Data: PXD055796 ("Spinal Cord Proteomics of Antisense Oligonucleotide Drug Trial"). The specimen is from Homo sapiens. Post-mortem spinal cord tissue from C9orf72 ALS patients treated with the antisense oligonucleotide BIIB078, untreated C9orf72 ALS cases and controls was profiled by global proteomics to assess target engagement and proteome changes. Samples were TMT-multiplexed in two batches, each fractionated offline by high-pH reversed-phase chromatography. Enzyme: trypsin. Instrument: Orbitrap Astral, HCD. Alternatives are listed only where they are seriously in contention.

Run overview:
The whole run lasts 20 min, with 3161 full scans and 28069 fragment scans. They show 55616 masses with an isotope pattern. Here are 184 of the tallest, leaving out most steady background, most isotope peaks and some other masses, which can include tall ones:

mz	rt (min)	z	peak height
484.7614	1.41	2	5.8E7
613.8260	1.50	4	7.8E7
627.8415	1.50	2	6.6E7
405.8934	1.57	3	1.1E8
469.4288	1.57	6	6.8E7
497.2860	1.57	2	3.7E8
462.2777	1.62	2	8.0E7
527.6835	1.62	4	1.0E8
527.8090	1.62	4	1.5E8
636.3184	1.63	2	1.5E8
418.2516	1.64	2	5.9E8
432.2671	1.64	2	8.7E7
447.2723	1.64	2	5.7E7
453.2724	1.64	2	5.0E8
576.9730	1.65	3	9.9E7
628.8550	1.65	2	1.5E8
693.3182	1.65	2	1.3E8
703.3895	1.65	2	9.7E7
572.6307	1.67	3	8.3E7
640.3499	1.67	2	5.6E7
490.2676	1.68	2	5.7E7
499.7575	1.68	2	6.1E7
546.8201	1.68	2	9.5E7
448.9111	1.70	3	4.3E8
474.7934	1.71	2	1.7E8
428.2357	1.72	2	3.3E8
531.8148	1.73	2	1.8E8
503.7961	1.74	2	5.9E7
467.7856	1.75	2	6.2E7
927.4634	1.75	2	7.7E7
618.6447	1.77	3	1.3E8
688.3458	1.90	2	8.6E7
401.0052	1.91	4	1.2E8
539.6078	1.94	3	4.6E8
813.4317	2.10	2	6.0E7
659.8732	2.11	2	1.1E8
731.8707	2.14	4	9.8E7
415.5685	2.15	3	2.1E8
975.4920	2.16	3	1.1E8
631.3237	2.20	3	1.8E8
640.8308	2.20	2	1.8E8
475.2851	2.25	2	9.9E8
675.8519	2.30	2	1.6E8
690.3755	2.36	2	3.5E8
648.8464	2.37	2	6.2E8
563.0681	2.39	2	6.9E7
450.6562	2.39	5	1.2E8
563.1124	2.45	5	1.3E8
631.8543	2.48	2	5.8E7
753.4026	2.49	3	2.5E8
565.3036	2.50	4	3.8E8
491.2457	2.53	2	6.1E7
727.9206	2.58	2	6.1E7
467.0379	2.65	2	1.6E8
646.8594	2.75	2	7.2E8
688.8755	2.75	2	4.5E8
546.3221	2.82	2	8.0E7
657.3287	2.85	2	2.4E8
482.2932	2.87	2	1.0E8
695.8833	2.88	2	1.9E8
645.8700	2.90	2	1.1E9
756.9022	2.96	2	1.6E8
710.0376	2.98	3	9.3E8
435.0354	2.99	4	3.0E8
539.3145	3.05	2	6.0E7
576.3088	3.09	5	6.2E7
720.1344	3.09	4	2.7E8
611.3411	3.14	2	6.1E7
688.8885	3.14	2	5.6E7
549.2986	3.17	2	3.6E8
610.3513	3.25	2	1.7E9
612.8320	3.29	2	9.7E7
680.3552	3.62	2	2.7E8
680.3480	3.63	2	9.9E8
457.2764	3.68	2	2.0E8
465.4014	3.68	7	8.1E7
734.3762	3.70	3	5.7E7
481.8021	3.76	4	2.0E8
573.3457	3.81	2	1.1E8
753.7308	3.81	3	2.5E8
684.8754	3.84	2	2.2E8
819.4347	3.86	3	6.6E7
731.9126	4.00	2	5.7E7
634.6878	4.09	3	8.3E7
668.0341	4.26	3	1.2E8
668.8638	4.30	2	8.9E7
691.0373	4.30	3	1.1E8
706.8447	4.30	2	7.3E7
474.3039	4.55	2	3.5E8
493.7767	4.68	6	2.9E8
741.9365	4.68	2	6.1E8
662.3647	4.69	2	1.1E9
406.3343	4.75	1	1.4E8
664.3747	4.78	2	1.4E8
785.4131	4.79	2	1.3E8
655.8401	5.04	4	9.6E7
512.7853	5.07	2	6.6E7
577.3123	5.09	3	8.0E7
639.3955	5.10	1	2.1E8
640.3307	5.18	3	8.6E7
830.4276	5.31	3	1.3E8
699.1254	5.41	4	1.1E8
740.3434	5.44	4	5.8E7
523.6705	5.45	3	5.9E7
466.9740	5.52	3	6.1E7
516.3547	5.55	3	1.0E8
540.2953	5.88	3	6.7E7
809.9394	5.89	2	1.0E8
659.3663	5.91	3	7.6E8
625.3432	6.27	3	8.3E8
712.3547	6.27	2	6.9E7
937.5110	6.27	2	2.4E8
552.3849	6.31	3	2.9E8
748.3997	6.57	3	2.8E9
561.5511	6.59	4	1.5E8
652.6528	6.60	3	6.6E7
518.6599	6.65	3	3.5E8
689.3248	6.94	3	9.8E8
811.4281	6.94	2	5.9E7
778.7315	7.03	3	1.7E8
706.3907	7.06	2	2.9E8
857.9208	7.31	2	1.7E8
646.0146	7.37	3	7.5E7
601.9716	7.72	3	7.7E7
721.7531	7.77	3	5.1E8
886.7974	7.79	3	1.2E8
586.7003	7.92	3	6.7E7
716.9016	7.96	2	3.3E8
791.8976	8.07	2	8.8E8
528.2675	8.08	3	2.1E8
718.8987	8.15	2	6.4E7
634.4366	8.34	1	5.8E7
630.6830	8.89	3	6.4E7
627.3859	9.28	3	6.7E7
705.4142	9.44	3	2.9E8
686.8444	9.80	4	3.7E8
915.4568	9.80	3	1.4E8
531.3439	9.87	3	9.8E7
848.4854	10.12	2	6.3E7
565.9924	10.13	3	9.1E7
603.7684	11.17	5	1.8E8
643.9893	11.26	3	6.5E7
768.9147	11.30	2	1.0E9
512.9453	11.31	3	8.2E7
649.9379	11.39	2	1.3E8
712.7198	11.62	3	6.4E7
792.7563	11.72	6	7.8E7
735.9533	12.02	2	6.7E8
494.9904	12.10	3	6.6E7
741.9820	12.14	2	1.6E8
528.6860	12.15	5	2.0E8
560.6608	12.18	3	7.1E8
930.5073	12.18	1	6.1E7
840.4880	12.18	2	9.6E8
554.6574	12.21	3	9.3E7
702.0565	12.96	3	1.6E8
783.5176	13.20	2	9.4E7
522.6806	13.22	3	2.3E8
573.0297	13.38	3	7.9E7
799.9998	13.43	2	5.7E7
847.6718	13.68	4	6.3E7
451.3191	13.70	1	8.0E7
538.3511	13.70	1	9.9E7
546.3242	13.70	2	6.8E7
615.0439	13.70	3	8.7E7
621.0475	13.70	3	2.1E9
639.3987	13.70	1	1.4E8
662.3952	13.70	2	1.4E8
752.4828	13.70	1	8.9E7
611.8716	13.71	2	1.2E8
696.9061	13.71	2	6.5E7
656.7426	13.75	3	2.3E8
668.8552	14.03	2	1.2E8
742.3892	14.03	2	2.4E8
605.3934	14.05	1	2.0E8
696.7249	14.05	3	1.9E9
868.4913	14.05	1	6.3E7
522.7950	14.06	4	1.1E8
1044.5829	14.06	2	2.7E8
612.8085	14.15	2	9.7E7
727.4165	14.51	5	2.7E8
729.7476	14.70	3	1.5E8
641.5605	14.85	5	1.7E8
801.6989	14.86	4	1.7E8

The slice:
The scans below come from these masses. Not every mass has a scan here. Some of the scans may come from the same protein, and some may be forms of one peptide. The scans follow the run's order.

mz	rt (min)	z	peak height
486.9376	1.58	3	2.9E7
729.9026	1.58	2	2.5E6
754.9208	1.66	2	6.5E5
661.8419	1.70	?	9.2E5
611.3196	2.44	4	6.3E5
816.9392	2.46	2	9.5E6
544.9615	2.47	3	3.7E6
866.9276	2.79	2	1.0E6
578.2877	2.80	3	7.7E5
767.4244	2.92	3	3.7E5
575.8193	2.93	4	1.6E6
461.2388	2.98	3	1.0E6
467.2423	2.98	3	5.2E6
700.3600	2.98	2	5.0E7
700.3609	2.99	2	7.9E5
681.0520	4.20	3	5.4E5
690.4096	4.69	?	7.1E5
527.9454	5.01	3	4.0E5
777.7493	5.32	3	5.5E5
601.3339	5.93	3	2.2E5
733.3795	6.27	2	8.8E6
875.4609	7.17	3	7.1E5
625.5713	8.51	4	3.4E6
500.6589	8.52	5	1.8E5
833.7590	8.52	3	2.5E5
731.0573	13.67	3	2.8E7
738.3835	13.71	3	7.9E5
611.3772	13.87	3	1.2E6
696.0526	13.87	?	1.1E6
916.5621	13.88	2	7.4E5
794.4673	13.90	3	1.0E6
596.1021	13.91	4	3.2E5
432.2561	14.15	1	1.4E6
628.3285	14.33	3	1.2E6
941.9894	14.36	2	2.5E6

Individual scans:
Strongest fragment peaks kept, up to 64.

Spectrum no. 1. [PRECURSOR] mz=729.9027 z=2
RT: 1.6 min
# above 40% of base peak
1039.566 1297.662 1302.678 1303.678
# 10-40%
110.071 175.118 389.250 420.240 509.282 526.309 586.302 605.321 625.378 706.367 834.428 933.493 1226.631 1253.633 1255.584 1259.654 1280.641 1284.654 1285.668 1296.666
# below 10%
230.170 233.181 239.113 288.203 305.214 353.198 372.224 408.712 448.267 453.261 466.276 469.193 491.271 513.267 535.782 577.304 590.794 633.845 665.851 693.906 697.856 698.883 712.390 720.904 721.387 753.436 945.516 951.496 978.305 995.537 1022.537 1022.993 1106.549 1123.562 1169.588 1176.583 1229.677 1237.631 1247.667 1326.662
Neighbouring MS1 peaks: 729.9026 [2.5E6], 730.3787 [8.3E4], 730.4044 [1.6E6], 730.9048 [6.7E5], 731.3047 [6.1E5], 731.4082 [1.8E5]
Possible sequences:
1. [TMTpro]-DANTQVHTLR: 0.99
From: Formin-like protein 2 (FMNL2, Q96PY5)
Annotation: 175.118 is y1+; 288.203 is y2+; 389.250 is y3+; 526.309 is y4+; 625.378 is y5+; 753.436 is y6+; 1039.566 is y9+; 420.240 is b1+; 605.321 is b3+; 706.367 is b4+; 834.428 is b5+; 933.493 is b6+; 535.782 is b7++; 586.302 is b8++; 372.224 is y3-NH3+; 509.282 is y4-NH3+; 951.496 is y8-NH3+; 1022.537 is y9-NH3+; 577.304 is b8-H2O++; 633.845 is b9-H2O++; 720.904 is parent-H2O++; 721.387 is parent-NH3++; 239.113 is HT internal; 110.071 is immonium H; 305.214 is intact tag

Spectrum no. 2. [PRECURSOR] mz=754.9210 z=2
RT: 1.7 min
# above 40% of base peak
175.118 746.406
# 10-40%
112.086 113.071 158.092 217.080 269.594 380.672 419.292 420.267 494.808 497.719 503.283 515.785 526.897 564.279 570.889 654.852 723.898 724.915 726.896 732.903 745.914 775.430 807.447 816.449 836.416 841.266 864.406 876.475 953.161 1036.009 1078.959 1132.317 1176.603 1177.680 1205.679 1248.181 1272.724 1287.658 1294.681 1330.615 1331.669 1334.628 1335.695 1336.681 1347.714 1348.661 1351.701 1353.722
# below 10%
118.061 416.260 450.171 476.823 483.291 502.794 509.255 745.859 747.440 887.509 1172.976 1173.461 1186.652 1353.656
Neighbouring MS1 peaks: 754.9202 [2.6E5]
Possible sequences:
1. [TMTpro]-RGDTVATLSER: 0.99
From: Trifunctional purine biosynthetic protein adenosine-3 (GART, P22102)
Annotation: 175.118 is y1+; 775.430 is y7+; 876.475 is y8+; 503.283 is b7++; 1205.679 is b9+; 158.092 is y1-NH3+; 816.449 is b5-NH3+; 1177.680 is a9+; 745.914 is parent-H2O++; 746.406 is parent-NH3++; 112.086 is immonium R-NH3

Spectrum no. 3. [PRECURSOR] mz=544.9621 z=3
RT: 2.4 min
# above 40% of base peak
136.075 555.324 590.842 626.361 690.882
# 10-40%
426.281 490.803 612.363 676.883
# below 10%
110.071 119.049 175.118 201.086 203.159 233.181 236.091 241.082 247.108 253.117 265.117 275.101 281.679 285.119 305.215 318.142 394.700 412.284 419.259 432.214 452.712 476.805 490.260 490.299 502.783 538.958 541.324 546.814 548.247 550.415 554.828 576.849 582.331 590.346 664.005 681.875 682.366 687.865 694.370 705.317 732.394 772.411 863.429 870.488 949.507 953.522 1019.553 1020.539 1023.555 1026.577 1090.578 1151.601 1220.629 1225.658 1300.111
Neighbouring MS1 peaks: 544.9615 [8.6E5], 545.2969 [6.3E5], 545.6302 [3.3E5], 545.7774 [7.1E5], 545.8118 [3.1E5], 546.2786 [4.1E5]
Possible sequences:
1. [TMTpro]-NK[TMTpro]EEAAEYA: 0.99
From: Small ribosomal subunit protein eS6 (RPS6, P62753)
Annotation: 253.117 is y2+; 419.259 is b1+; 426.281 is b2++; 490.803 is b3++; 555.324 is b4++; 590.842 is b5++; 626.361 is b6++; 690.882 is b7++; 772.411 is b8++; 546.814 is b4-NH3++; 582.331 is b5-NH3++; 681.875 is b7-H2O++; 682.366 is b7-NH3++; 538.958 is parent-H2O+++; 201.086 is EA internal; 136.075 is immonium Y; 305.215 is intact tag

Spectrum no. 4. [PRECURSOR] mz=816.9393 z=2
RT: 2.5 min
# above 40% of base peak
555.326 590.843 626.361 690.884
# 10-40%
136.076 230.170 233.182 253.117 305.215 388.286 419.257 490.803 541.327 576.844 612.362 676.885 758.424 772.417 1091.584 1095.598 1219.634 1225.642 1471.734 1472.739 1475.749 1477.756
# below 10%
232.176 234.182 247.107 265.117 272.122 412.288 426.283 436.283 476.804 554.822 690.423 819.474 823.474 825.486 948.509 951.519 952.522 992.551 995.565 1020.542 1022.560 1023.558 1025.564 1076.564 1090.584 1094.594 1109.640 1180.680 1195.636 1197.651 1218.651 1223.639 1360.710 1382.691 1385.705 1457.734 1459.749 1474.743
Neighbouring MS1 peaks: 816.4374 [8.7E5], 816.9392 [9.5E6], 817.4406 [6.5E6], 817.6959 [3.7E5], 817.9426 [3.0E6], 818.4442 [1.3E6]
The same neutral mass as scan 3, in a different charge state and at about the same time. The peaks in common include scan 3's b1+, b4++, b5++, b6++, b7++, b8++ and y2+.
Possible sequences:
1. [TMTpro]-NK[TMTpro]EEAAEYA: 0.99
From: Small ribosomal subunit protein eS6 (RPS6, P62753)
Annotation: 253.117 is y2+; 419.257 is b1+; 1109.640 is b4+; 555.326 is b4++; 1180.680 is b5+; 590.843 is b5++; 626.361 is b6++; 690.884 is b7++; 772.417 is b8++; 272.122 is EAA internal; 136.076 is immonium Y; 305.215 is intact tag

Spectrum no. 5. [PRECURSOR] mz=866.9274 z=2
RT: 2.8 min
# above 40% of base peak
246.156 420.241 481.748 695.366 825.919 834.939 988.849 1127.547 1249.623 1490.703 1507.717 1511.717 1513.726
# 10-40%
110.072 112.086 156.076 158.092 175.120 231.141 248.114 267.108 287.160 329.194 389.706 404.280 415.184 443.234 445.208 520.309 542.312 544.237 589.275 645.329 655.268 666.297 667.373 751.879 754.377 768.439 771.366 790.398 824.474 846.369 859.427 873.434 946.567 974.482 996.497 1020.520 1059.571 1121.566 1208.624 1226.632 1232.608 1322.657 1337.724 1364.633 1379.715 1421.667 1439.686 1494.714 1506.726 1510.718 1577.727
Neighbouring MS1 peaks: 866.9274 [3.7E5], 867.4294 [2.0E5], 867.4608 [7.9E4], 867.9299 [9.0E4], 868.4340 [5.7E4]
Possible sequences:
1. [TMTpro]-DQFTTTEVNM[Oxidation]AR: 0.99
From: Prefoldin subunit 3 (VBP1, P61758)
Annotation: 175.120 is y1+; 246.156 is y2+; 420.241 is b1+; 695.366 is b3+; 1127.547 is b7+; 1226.632 is b8+; 158.092 is y1-NH3+; 329.194 is y3-CH4SO+; 443.234 is y4-CH4SO+; 589.275 is y5-NH3+; 1121.566 is y10-CH4SO+; 1249.623 is y11-CH4SO+; 1208.624 is b8-H2O+; 1322.657 is b9-H2O+; 520.309 is a2+; 667.373 is a3+; 112.086 is immonium R-NH3

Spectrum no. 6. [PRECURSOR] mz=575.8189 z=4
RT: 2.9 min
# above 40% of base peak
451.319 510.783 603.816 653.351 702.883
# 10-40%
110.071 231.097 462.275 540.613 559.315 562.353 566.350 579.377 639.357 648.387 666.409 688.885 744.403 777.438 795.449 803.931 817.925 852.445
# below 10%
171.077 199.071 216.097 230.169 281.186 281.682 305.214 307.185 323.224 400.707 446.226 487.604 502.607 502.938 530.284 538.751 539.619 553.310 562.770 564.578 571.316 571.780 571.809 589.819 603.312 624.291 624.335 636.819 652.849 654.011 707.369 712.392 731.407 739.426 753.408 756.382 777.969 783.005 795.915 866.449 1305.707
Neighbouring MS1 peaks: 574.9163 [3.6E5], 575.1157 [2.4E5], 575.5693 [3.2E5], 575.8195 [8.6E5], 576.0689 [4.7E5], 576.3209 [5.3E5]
Possible sequences:
1. [TMTpro]-TIETRN[Deamidated]GEVVTESQK[TMTpro]: 0.98
From: Peripherin (PRPH, P41219)
Annotation: 451.319 is y1+; 579.377 is y2+; 666.409 is y3+; 795.449 is y4+; 648.387 is b3+; 510.783 is b6++; 603.816 is b8++; 653.351 is b9++; 702.883 is b10++; 753.408 is b11++; 817.925 is b12++; 562.353 is y2-NH3+; 281.682 is y2-NH3++; 777.438 is y4-H2O+; 530.284 is b7-H2O++; 744.403 is b11-H2O++; 852.445 is b13-H2O++; 571.316 is parent-H2O++++; 216.097 is SQ internal; 231.097 is ET internal; 305.214 is intact tag

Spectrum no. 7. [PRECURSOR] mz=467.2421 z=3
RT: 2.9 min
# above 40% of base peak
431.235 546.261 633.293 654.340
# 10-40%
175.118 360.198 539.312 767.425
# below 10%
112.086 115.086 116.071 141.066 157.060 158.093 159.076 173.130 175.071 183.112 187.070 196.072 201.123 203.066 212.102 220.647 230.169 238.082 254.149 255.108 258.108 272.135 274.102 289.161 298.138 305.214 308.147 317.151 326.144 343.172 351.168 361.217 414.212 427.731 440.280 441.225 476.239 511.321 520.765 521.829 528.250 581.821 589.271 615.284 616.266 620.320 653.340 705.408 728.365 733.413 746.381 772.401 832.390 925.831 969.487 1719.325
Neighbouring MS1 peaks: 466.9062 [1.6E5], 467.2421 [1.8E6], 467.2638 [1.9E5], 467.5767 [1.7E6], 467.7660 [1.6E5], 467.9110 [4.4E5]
Possible sequences:
1. [TMTpro]-YADLSDAANR: 0.99
From: Peripherin (PRPH, P41219)
Annotation: 175.118 is y1+; 289.161 is y2+; 360.198 is y3+; 431.235 is y4+; 546.261 is y5+; 633.293 is y6+; 317.151 is y6++; 746.381 is y7+; 539.312 is b2+; 654.340 is b3+; 767.425 is b4+; 969.487 is b6+; 158.093 is y1-NH3+; 272.135 is y2-NH3+; 343.172 is y3-NH3+; 414.212 is y4-NH3+; 528.250 is y5-H2O+; 615.284 is y6-H2O+; 616.266 is y6-NH3+; 308.147 is y6-H2O++; 728.365 is y7-H2O+; 440.280 is a1+; 511.321 is a2+; 159.076 is AD-CO internal; 173.130 is LS-CO internal; 175.071 is SD-CO internal; 183.112 is LS-H2O internal; 187.070 is AD internal; 201.123 is LS internal; 203.066 is SD internal; 258.108 is DAA internal; 274.102 is SDA internal; 112.086 is immonium R-NH3; 305.214 is intact tag

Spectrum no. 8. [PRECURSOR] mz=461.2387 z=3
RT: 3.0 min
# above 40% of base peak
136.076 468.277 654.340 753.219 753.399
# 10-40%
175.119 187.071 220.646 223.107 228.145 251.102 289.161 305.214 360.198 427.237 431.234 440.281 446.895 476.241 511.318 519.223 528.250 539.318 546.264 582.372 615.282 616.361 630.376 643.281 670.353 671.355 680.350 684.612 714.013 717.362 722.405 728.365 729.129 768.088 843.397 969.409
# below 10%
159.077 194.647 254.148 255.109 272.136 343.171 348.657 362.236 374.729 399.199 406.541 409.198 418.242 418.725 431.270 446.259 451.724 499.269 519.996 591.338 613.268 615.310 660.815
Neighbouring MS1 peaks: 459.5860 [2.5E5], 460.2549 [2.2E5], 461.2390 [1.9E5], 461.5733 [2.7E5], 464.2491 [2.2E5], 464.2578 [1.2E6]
Relative to scan 7, this peptide measures about 18.01 Da lighter. The peaks in common include scan 7's b2+, b3+, y1+, y2+, y3+, y4+ and y5+. Moved by the same mass: scan 7's y6+ to 615.282, y7+ to 728.365.
Possible sequences:
1. [TMTpro]-YADLS[Dehydrated]DAANR: 0.80
2. [TMTpro]-YADLSD[Dehydrated]AANR: 0.05
Positional isomers that this scan does not fully resolve.
From: Peripherin (PRPH, P41219)
Annotation (best match): 175.119 is y1+; 289.161 is y2+; 360.198 is y3+; 431.234 is y4+; 546.264 is y5+; 615.282 is y6+; 728.365 is y7+; 843.397 is y8+; 468.277 is b1+; 539.318 is b2+; 654.340 is b3+; 272.136 is y2-NH3+; 343.171 is y3-NH3+; 528.250 is y5-H2O+; 440.281 is a1+; 511.318 is a2+; 136.076 is immonium Y; 305.214 is intact tag

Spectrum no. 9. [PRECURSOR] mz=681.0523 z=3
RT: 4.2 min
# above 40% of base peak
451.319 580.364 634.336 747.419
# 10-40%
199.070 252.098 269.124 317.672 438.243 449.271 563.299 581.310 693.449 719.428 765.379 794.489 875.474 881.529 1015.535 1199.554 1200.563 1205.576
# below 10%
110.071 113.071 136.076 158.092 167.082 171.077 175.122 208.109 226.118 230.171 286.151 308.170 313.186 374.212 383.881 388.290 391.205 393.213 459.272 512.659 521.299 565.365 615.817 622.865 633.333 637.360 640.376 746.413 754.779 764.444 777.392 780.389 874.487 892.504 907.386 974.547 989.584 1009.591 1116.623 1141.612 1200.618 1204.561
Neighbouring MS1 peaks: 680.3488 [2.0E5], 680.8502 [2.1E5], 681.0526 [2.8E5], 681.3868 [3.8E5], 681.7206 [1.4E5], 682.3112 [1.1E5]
Possible sequences:
1. [TMTpro]-EEAIQRQ[Deamidated]STLEK[TMTpro]: 0.60
2. [TMTpro]-EEAIQ[Deamidated]RQSTLEK[TMTpro]: 0.30
From: Formin-like protein 2 (FMNL2, Q96PY5)
Annotation (best match): 451.319 is y1+; 580.364 is y2+; 693.449 is y3+; 794.489 is y4+; 881.529 is y5+; 563.299 is b2+; 634.336 is b3+; 747.419 is b4+; 875.474 is b5+; 615.817 is b8-NH3++; 719.428 is a4+; 286.151 is RQ[Deamidated] internal; 313.186 is AIQ internal

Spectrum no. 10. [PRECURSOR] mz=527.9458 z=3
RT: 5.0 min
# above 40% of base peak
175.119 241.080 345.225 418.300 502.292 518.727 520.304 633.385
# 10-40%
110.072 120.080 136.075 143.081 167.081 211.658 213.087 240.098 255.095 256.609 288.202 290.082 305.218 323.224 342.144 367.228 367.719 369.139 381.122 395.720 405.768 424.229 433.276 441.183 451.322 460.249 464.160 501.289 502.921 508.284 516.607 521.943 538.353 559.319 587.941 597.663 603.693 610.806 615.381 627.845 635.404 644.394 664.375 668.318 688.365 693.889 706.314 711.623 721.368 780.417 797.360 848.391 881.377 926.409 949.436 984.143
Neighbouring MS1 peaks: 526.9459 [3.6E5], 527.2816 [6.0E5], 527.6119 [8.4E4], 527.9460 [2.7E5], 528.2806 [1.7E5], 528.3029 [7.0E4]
Possible sequences:
1. [TMTpro]-QSLTC[Carbamidomethyl]EVDGLR: 0.99
From: Peripherin (PRPH, P41219)
Annotation: 175.119 is y1+; 288.202 is y2+; 345.225 is y3+; 460.249 is y4+; 559.319 is y5+; 688.365 is y6+; 848.391 is y7+; 949.436 is y8+; 433.276 is b1+; 520.304 is b2+; 633.385 is b3+; 502.292 is b2-H2O+; 615.381 is b3-H2O+; 521.943 is parent-H2O+++

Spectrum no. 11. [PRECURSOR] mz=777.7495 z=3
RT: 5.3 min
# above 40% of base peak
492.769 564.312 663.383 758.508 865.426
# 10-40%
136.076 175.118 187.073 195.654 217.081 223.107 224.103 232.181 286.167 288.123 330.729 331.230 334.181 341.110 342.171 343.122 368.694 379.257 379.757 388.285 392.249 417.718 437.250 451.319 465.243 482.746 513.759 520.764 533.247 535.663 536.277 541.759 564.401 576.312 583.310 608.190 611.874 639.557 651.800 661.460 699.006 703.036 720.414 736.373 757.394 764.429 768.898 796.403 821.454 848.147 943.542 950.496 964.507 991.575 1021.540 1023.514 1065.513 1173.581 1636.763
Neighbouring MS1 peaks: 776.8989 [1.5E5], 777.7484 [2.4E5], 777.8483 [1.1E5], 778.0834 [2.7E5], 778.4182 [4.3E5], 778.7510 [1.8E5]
Possible sequences:
1. [TMTpro]-SSQEEVRSYSDPPLK[TMTpro] as its M+1 isotope: 0.90
From: Heterogeneous nuclear ribonucleoprotein F (HNRNPF, P52597)
Annotation: 451.319 is y1+; 564.401 is y2+; 661.460 is y3+; 331.230 is y3++; 758.508 is y4+; 379.757 is y4++; 392.249 is b1+; 736.373 is b4+; 865.426 is b5+; 964.507 is b6+; 943.542 is y6-NH3+; 136.076 is immonium Y

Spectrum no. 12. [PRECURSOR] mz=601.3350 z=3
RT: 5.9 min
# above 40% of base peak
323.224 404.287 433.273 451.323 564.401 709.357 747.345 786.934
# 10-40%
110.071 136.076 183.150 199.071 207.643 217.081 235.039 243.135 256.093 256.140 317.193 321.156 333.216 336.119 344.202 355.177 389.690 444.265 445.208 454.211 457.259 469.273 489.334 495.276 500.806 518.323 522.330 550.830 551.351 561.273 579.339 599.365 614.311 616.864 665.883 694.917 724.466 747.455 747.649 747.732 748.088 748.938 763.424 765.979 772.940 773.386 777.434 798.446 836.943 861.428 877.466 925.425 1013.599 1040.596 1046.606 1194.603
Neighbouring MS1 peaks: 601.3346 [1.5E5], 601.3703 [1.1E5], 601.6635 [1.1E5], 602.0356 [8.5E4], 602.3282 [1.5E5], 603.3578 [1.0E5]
Possible sequences:
1. [TMTpro]-QM[Oxidation]ESELEALK[TMTpro]: 0.95
From: Serine/threonine-protein kinase MRCK beta (CDC42BPB, Q9Y5S2)
Annotation: 451.323 is y1+; 564.401 is y2+; 433.273 is b1+; 709.357 is b3+; 925.425 is b5+; 747.455 is y4-NH3+; 861.428 is b5-CH4SO+

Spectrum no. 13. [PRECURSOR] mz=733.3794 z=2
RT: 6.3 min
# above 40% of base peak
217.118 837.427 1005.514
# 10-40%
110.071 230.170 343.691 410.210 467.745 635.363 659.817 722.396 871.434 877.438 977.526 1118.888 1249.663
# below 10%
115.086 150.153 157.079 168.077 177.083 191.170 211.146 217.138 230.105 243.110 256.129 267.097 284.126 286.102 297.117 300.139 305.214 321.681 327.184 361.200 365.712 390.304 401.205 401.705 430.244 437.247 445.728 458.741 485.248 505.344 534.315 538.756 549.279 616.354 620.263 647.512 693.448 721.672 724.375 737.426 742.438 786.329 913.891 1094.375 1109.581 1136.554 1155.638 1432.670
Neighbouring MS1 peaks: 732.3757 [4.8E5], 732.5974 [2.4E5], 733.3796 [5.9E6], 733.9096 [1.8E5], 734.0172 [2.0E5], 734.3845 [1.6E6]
Possible sequences:
1. [TMTpro]-TQTSDPAMLPT: 0.99
From: D-3-phosphoglycerate dehydrogenase (PHGDH, O43175)
Annotation: 217.118 is y2+; 534.315 is b2+; 635.363 is b3+; 722.396 is b4+; 837.427 is b5+; 1005.514 is b7+; 1136.554 is b8+; 724.375 is parent-H2O++; 300.139 is PAM internal; 305.214 is intact tag

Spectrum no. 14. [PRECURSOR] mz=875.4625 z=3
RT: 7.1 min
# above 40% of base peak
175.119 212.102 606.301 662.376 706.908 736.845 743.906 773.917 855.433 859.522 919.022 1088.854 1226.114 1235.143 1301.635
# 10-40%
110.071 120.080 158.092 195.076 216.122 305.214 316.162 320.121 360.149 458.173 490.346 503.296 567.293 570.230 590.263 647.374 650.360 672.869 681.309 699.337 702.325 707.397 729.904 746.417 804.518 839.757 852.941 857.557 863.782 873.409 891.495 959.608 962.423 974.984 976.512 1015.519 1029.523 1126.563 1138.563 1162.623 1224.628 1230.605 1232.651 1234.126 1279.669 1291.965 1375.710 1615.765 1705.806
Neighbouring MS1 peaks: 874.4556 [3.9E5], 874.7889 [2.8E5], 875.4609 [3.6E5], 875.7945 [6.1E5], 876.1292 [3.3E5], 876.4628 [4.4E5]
Possible sequences:
1. [TMTpro]-EK[TMTpro]NDVEYYSETQELLR: 0.60
From: Ubiquitin carboxyl-terminal hydrolase CYLD (CYLD, Q9NQC7), if the peptide is right
Annotation: 175.119 is y1+; 1138.563 is y9+; 1301.635 is y10+; 662.376 is b6++; 743.906 is b7++; 158.092 is y1-NH3+; 974.984 is b11-H2O++; 305.214 is intact tag

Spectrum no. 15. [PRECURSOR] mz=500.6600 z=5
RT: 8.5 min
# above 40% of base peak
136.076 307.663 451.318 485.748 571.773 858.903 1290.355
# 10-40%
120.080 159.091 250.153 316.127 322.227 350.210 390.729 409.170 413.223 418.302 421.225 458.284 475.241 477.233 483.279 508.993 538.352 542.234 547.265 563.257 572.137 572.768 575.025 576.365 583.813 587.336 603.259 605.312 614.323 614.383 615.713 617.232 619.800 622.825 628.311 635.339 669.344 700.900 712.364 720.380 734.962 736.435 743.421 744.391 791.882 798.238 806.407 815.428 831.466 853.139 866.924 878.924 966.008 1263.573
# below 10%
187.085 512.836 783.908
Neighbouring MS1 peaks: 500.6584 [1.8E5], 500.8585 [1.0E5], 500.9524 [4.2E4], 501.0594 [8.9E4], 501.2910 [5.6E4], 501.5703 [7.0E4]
Possible sequences:
1. [TMTpro]-GHDLNEDGLVSWEEYK[TMTpro]: 0.99
From: Calumenin (CALU, O43852)
Annotation: 451.318 is y1+; 614.383 is y2+; 743.421 is y3+; 622.825 is y7++; 250.153 is b2++; 614.323 is b3+; 307.663 is b3++; 421.225 is b5++; 485.748 is b6++; 571.773 is b8++; 628.311 is b9++; 878.924 is b13++; 477.233 is b6-NH3++; 563.257 is b8-NH3++; 619.800 is b9-NH3++; 669.344 is b10-NH3++; 712.364 is b11-H2O++; 316.127 is WE internal; 136.076 is immonium Y; 159.091 is immonium W

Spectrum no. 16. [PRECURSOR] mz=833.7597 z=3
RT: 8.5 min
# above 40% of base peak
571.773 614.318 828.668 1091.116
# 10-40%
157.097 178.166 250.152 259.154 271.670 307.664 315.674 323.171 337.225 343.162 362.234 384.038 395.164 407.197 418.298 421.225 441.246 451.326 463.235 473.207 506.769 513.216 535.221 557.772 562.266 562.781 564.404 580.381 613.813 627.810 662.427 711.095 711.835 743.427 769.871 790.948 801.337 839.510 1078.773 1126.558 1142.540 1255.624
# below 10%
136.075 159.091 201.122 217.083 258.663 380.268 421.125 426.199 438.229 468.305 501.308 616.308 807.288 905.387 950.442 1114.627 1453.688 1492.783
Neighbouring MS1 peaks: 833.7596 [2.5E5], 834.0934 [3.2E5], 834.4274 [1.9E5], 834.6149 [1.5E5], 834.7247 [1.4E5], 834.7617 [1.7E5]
Same neutral mass as scan 15, in a different charge state and at about the same time. Recurring here: scan 15's b2++, b3+, b3++, b5++, b8++, y1+ and y3+.
Possible sequences:
1. [TMTpro]-GHDLNEDGLVSWEEYK[TMTpro]: 0.99
From: Calumenin (CALU, O43852)
Annotation: 451.326 is y1+; 743.427 is y3+; 362.234 is b1+; 250.152 is b2++; 614.318 is b3+; 307.664 is b3++; 421.225 is b5++; 1142.540 is b8+; 571.773 is b8++; 1255.624 is b9+; 613.813 is y7-H2O++; 343.162 is DLN internal; 136.075 is immonium Y; 159.091 is immonium W

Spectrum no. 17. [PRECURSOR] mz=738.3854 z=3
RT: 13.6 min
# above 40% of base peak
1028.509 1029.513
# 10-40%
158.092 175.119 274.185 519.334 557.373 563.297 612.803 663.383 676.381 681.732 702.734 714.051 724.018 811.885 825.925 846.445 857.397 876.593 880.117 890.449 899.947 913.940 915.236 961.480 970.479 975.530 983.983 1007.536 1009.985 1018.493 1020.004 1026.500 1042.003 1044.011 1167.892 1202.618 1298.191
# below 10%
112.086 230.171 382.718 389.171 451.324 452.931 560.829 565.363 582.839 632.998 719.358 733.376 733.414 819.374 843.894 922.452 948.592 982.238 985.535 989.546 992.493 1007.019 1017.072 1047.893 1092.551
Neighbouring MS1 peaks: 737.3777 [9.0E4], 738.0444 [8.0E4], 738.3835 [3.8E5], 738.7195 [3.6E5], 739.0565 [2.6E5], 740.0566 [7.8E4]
Possible sequences:
1. [TMTpro]-EELIAELQDC[Carbamidomethyl]EGLIVR plus a sodium ion in place of a proton (+21.982 Da), site not determined: 0.90
From: D-3-phosphoglycerate dehydrogenase (PHGDH, O43175)
Annotation: 175.119 is y1+; 274.185 is y2+; 557.373 is y5+; 846.445 is y7+; 612.803 is y10++; 825.925 is y14++; 890.449 is y15++; 563.297 is b2+; 676.381 is b3+; 989.546 is b6+; 158.092 is y1-NH3+; 112.086 is immonium R-NH3

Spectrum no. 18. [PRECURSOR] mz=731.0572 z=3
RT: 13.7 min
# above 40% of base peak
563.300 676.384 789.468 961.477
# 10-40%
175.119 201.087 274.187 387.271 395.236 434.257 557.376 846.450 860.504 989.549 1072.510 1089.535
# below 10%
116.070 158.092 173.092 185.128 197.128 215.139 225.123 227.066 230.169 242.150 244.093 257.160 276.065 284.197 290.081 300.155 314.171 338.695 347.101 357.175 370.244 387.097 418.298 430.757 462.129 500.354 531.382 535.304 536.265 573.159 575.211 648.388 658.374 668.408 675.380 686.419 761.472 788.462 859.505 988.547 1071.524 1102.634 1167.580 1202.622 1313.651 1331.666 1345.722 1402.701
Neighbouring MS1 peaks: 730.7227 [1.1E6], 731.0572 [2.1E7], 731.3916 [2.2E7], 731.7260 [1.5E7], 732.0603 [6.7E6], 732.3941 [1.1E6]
Against scan 17, the neutral mass is about 21.98 Da lighter. Recurring here: scan 17's b2+, b3+, b6+, y1+, y2+, y5+ and y7+.
Possible sequences:
1. [TMTpro]-EELIAELQDC[Carbamidomethyl]EGLIVR: 0.99
From: D-3-phosphoglycerate dehydrogenase (PHGDH, O43175)
Annotation: 175.119 is y1+; 274.187 is y2+; 387.271 is y3+; 500.354 is y4+; 557.376 is y5+; 686.419 is y6+; 846.450 is y7+; 961.477 is y8+; 1089.535 is y9+; 1202.622 is y10+; 1331.666 is y11+; 1402.701 is y12+; 434.257 is b1+; 563.300 is b2+; 676.384 is b3+; 789.468 is b4+; 860.504 is b5+; 989.549 is b6+; 1102.634 is b7+; 1345.722 is b9+; 158.092 is y1-NH3+; 257.160 is y2-NH3+; 370.244 is y3-NH3+; 668.408 is y6-H2O+; 1071.524 is y9-H2O+; 1072.510 is y9-NH3+; 536.265 is y9-H2O++; 1313.651 is y11-H2O+; 658.374 is b3-H2O+; 535.304 is a2+; 648.388 is a3+; 761.472 is a4+; 173.092 is AE-CO internal; 185.128 is IA internal; 201.087 is AE internal; 242.150 is LQ internal; 244.093 is QD internal; 276.065 is DC[Carbamidomethyl] internal; 284.197 is GLI internal; 290.081 is C[Carbamidomethyl]E internal; 300.155 is EGL internal; 314.171 is IAE internal; 347.101 is C[Carbamidomethyl]EG internal; 357.175 is LQD internal; 462.129 is DC[Carbamidomethyl]EG internal

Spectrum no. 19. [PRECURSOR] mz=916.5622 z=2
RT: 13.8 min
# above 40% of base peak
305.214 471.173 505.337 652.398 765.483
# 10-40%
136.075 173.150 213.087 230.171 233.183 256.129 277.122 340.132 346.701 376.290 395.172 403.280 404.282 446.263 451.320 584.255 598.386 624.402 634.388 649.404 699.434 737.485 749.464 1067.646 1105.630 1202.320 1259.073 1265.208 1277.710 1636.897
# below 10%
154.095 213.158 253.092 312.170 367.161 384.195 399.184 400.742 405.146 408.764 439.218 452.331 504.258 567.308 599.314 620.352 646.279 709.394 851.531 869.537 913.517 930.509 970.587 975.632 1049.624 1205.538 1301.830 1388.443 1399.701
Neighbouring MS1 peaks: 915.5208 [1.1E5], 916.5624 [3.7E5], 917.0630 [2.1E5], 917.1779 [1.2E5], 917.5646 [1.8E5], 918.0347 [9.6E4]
Possible sequences:
1. [TMTpro]-VTFLPTGITFK[TMTpro]: 0.99
From: Junctional adhesion molecule A (F11R, Q9Y624)
Annotation: 451.320 is y1+; 598.386 is y2+; 699.434 is y3+; 869.537 is y5+; 970.587 is y6+; 1067.646 is y7+; 404.282 is b1+; 652.398 is b3+; 765.483 is b4+; 851.531 is y5-H2O+; 1049.624 is y7-H2O+; 634.388 is b3-H2O+; 376.290 is a1+; 624.402 is a3+; 737.485 is a4+; 256.129 is PTG internal; 305.214 is intact tag

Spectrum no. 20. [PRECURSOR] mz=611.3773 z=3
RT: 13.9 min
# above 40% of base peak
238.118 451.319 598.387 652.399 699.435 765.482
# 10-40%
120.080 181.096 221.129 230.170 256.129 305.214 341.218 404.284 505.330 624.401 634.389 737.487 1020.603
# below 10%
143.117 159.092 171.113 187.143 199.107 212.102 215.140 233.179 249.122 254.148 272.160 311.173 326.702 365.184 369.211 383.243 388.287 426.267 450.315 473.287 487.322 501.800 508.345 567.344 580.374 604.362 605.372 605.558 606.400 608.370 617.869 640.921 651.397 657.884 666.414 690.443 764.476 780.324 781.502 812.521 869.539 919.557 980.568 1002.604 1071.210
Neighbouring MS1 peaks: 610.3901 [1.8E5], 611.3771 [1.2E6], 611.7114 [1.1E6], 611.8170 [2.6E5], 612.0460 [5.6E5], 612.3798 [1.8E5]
The same neutral mass as scan 19, in a different charge state and at about the same time. The peaks in common include that scan's b1+, b3+, b4+, y1+, y2+, y3+ and y5+.
Possible sequences:
1. [TMTpro]-VTFLPTGITFK[TMTpro]: 0.99
From: Junctional adhesion molecule A (F11R, Q9Y624)
Annotation: 451.319 is y1+; 598.387 is y2+; 699.435 is y3+; 812.521 is y4+; 869.539 is y5+; 404.284 is b1+; 505.330 is b2+; 652.399 is b3+; 765.482 is b4+; 1020.603 is b7+; 580.374 is y2-H2O+; 341.218 is y3-H2O++; 426.267 is y5-H2O++; 487.322 is b2-H2O+; 634.389 is b3-H2O+; 624.401 is a3+; 737.487 is a4+; 605.372 is parent-H2O+++; 143.117 is GI-CO internal; 171.113 is GI internal; 181.096 is PT-H2O internal; 187.143 is IT-CO internal; 199.107 is PT internal; 215.140 is IT internal; 221.129 is TF-CO internal; 238.118 is PTG-H2O internal; 249.122 is TF internal; 254.148 is TGI-H2O internal; 256.129 is PTG internal; 272.160 is TGI internal; 369.211 is LPTG internal; 120.080 is immonium F; 305.214 is intact tag

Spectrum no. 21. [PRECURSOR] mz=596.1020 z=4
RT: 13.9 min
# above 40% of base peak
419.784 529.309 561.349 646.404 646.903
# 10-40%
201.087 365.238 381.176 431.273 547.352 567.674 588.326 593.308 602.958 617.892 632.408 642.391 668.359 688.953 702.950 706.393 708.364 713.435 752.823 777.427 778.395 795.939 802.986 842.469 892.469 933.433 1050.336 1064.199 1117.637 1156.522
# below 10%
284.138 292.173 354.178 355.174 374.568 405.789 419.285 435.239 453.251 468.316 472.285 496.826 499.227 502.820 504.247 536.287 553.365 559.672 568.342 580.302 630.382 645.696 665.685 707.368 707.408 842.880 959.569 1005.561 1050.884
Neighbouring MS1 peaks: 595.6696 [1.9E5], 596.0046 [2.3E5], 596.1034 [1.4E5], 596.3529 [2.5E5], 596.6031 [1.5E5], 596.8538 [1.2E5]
Possible sequences:
1. [TMTpro]-TK[TMTpro]PWIGLAEALGTLM[Oxidation]R: 0.99
From: D-3-phosphoglycerate dehydrogenase (PHGDH, O43175)
Annotation: 435.239 is y3+; 536.287 is y4+; 593.308 is y5+; 706.393 is y6+; 777.427 is y7+; 419.784 is b2++; 468.316 is b3++; 561.349 is b4++; 617.892 is b5++; 646.404 is b6++; 702.950 is b7++; 802.986 is b9++; 472.285 is y4-CH4SO+; 529.309 is y5-CH4SO+; 642.391 is y6-CH4SO+; 713.435 is y7-CH4SO+; 842.469 is y8-CH4SO+; 646.903 is b6++ 13C

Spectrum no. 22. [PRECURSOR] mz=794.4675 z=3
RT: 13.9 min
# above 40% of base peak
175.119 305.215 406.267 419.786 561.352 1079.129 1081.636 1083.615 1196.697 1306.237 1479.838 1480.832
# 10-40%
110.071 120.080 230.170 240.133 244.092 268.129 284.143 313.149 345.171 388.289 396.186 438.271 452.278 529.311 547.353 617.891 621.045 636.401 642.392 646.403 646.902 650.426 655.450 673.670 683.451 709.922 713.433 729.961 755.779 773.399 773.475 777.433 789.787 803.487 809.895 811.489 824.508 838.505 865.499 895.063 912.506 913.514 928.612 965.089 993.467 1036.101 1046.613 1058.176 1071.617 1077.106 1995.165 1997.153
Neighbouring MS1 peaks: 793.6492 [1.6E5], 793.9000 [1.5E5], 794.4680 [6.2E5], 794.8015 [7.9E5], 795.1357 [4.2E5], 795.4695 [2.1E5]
The same neutral mass as scan 21, at another charge and at about the same time. Recurring here: scan 21's b2++, b4++, b5++, b6++ and y7+.
Possible sequences:
1. [TMTpro]-TK[TMTpro]PWIGLAEALGTLM[Oxidation]R: 0.99
From: D-3-phosphoglycerate dehydrogenase (PHGDH, O43175)
Annotation: 175.119 is y1+; 777.433 is y7+; 406.267 is b1+; 419.786 is b2++; 561.352 is b4++; 617.891 is b5++; 646.403 is b6++; 838.505 is b10++; 895.063 is b11++; 529.311 is y5-CH4SO+; 642.392 is y6-CH4SO+; 713.433 is y7-CH4SO+; 913.514 is y9-CH4SO+; 1083.615 is y11-CH4SO+; 1196.697 is y12-CH4SO+; 1479.838 is y14-CH4SO+; 729.961 is b8-NH3++; 965.089 is b13-H2O++; 305.215 is intact tag; 646.902 is b6++ 13C; 1480.832 is y14-CH4SO+ 13C

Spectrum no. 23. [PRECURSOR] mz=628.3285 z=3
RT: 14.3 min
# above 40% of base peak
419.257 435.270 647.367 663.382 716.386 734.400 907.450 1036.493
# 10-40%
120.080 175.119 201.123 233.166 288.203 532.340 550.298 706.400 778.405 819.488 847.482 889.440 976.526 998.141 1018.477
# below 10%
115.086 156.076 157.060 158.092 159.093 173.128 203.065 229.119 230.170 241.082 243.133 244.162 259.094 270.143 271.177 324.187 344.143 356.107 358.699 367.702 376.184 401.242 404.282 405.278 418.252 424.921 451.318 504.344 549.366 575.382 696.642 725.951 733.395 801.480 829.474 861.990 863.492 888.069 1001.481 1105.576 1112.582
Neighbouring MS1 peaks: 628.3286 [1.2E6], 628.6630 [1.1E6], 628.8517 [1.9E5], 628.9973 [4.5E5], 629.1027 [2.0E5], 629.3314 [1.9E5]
Possible sequences:
1. [TMTpro]-NLDSLEEDLDFLR: 0.99
From: Prefoldin subunit 3 (VBP1, P61758)
Annotation: 175.119 is y1+; 288.203 is y2+; 435.270 is y3+; 550.298 is y4+; 663.382 is y5+; 778.405 is y6+; 907.450 is y7+; 1036.493 is y8+; 419.257 is b1+; 532.340 is b2+; 647.367 is b3+; 734.400 is b4+; 847.482 is b5+; 976.526 is b6+; 1105.576 is b7+; 158.092 is y1-NH3+; 271.177 is y2-NH3+; 889.440 is y7-H2O+; 1018.477 is y8-H2O+; 716.386 is b4-H2O+; 829.474 is b5-H2O+; 504.344 is a2+; 706.400 is a4+; 819.488 is a5+; 173.128 is SL-CO internal; 201.123 is SL internal; 203.065 is DS internal; 229.119 is LD internal; 241.082 is EE-H2O internal; 243.133 is LE internal; 259.094 is EE internal; 344.143 is DLD internal; 376.184 is LDF internal; 120.080 is immonium F

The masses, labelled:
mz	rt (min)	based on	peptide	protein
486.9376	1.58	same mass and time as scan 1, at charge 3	[TMTpro]-DANTQVHTLR	FMNL2
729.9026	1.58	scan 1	[TMTpro]-DANTQVHTLR	FMNL2
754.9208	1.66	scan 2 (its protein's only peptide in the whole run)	[TMTpro]-RGDTVATLSER	GART (rests on one peptide)
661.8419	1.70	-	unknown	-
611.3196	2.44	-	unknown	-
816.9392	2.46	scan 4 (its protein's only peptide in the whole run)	[TMTpro]-NK[TMTpro]EEAAEYA	RPS6 (rests on one peptide)
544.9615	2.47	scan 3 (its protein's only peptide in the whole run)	[TMTpro]-NK[TMTpro]EEAAEYA	RPS6 (rests on one peptide)
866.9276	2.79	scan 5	[TMTpro]-DQFTTTEVNM[Oxidation]AR	VBP1
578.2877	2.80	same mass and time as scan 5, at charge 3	[TMTpro]-DQFTTTEVNM[Oxidation]AR	VBP1
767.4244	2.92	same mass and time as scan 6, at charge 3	[TMTpro]-TIETRN[Deamidated]GEVVTESQK[TMTpro]	PRPH
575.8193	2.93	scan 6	[TMTpro]-TIETRN[Deamidated]GEVVTESQK[TMTpro]	PRPH
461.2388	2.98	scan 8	[TMTpro]-YADLS[Dehydrated]DAANR (site uncertain)	PRPH
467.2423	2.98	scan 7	[TMTpro]-YADLSDAANR	PRPH
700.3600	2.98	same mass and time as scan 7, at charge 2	[TMTpro]-YADLSDAANR	PRPH
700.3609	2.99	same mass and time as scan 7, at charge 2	[TMTpro]-YADLSDAANR	PRPH
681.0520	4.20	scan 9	[TMTpro]-EEAIQRQ[Deamidated]STLEK[TMTpro] (uncertain)	FMNL2
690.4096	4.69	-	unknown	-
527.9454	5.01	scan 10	[TMTpro]-QSLTC[Carbamidomethyl]EVDGLR	PRPH
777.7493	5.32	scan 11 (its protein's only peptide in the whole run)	[TMTpro]-SSQEEVRSYSDPPLK[TMTpro] as its M+1 isotope	HNRNPF (rests on one peptide)
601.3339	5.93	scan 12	[TMTpro]-QM[Oxidation]ESELEALK[TMTpro]	CDC42BPB
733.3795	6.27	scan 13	[TMTpro]-TQTSDPAMLPT	PHGDH
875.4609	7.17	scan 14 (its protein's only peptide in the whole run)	[TMTpro]-EK[TMTpro]NDVEYYSETQELLR (uncertain)	CYLD, if the peptide is right (rests on one peptide)
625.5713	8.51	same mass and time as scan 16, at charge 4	[TMTpro]-GHDLNEDGLVSWEEYK[TMTpro]	CALU
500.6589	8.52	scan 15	[TMTpro]-GHDLNEDGLVSWEEYK[TMTpro]	CALU
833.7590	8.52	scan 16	[TMTpro]-GHDLNEDGLVSWEEYK[TMTpro]	CALU
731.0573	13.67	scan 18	[TMTpro]-EELIAELQDC[Carbamidomethyl]EGLIVR	PHGDH
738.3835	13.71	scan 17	[TMTpro]-EELIAELQDC[Carbamidomethyl]EGLIVR with a sodium ion in place of a proton (+21.982 Da); the site is not settled	PHGDH
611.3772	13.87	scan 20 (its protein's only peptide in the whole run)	[TMTpro]-VTFLPTGITFK[TMTpro]	F11R (rests on one peptide)
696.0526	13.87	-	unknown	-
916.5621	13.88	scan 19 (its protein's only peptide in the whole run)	[TMTpro]-VTFLPTGITFK[TMTpro]	F11R (rests on one peptide)
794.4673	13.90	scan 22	[TMTpro]-TK[TMTpro]PWIGLAEALGTLM[Oxidation]R	PHGDH
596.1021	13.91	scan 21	[TMTpro]-TK[TMTpro]PWIGLAEALGTLM[Oxidation]R	PHGDH
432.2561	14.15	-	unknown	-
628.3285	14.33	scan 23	[TMTpro]-NLDSLEEDLDFLR	VBP1
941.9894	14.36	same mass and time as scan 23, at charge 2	[TMTpro]-NLDSLEEDLDFLR	VBP1

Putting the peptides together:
- Scans 1 and 9: 2 peptides of Formin-like protein 2 (FMNL2, Q96PY5). These scans cover residues 443-452 and 459-470 of its 1086 residues.
- Scans 5 and 23: 2 peptides of Prefoldin subunit 3 (VBP1, P61758). These scans cover residues 154-178 of its 197 residues.
- Scans 6, 7, 8 and 10: 3 peptides of Peripherin (PRPH, P41219). These scans cover residues 291-300, 320-330 and 442-456 of its 470 residues.
- Scans 13, 17, 18, 21 and 22: 3 peptides of D-3-phosphoglycerate dehydrogenase (PHGDH, O43175). These scans cover residues 39-54, 329-344 and 470-480 of its 533 residues.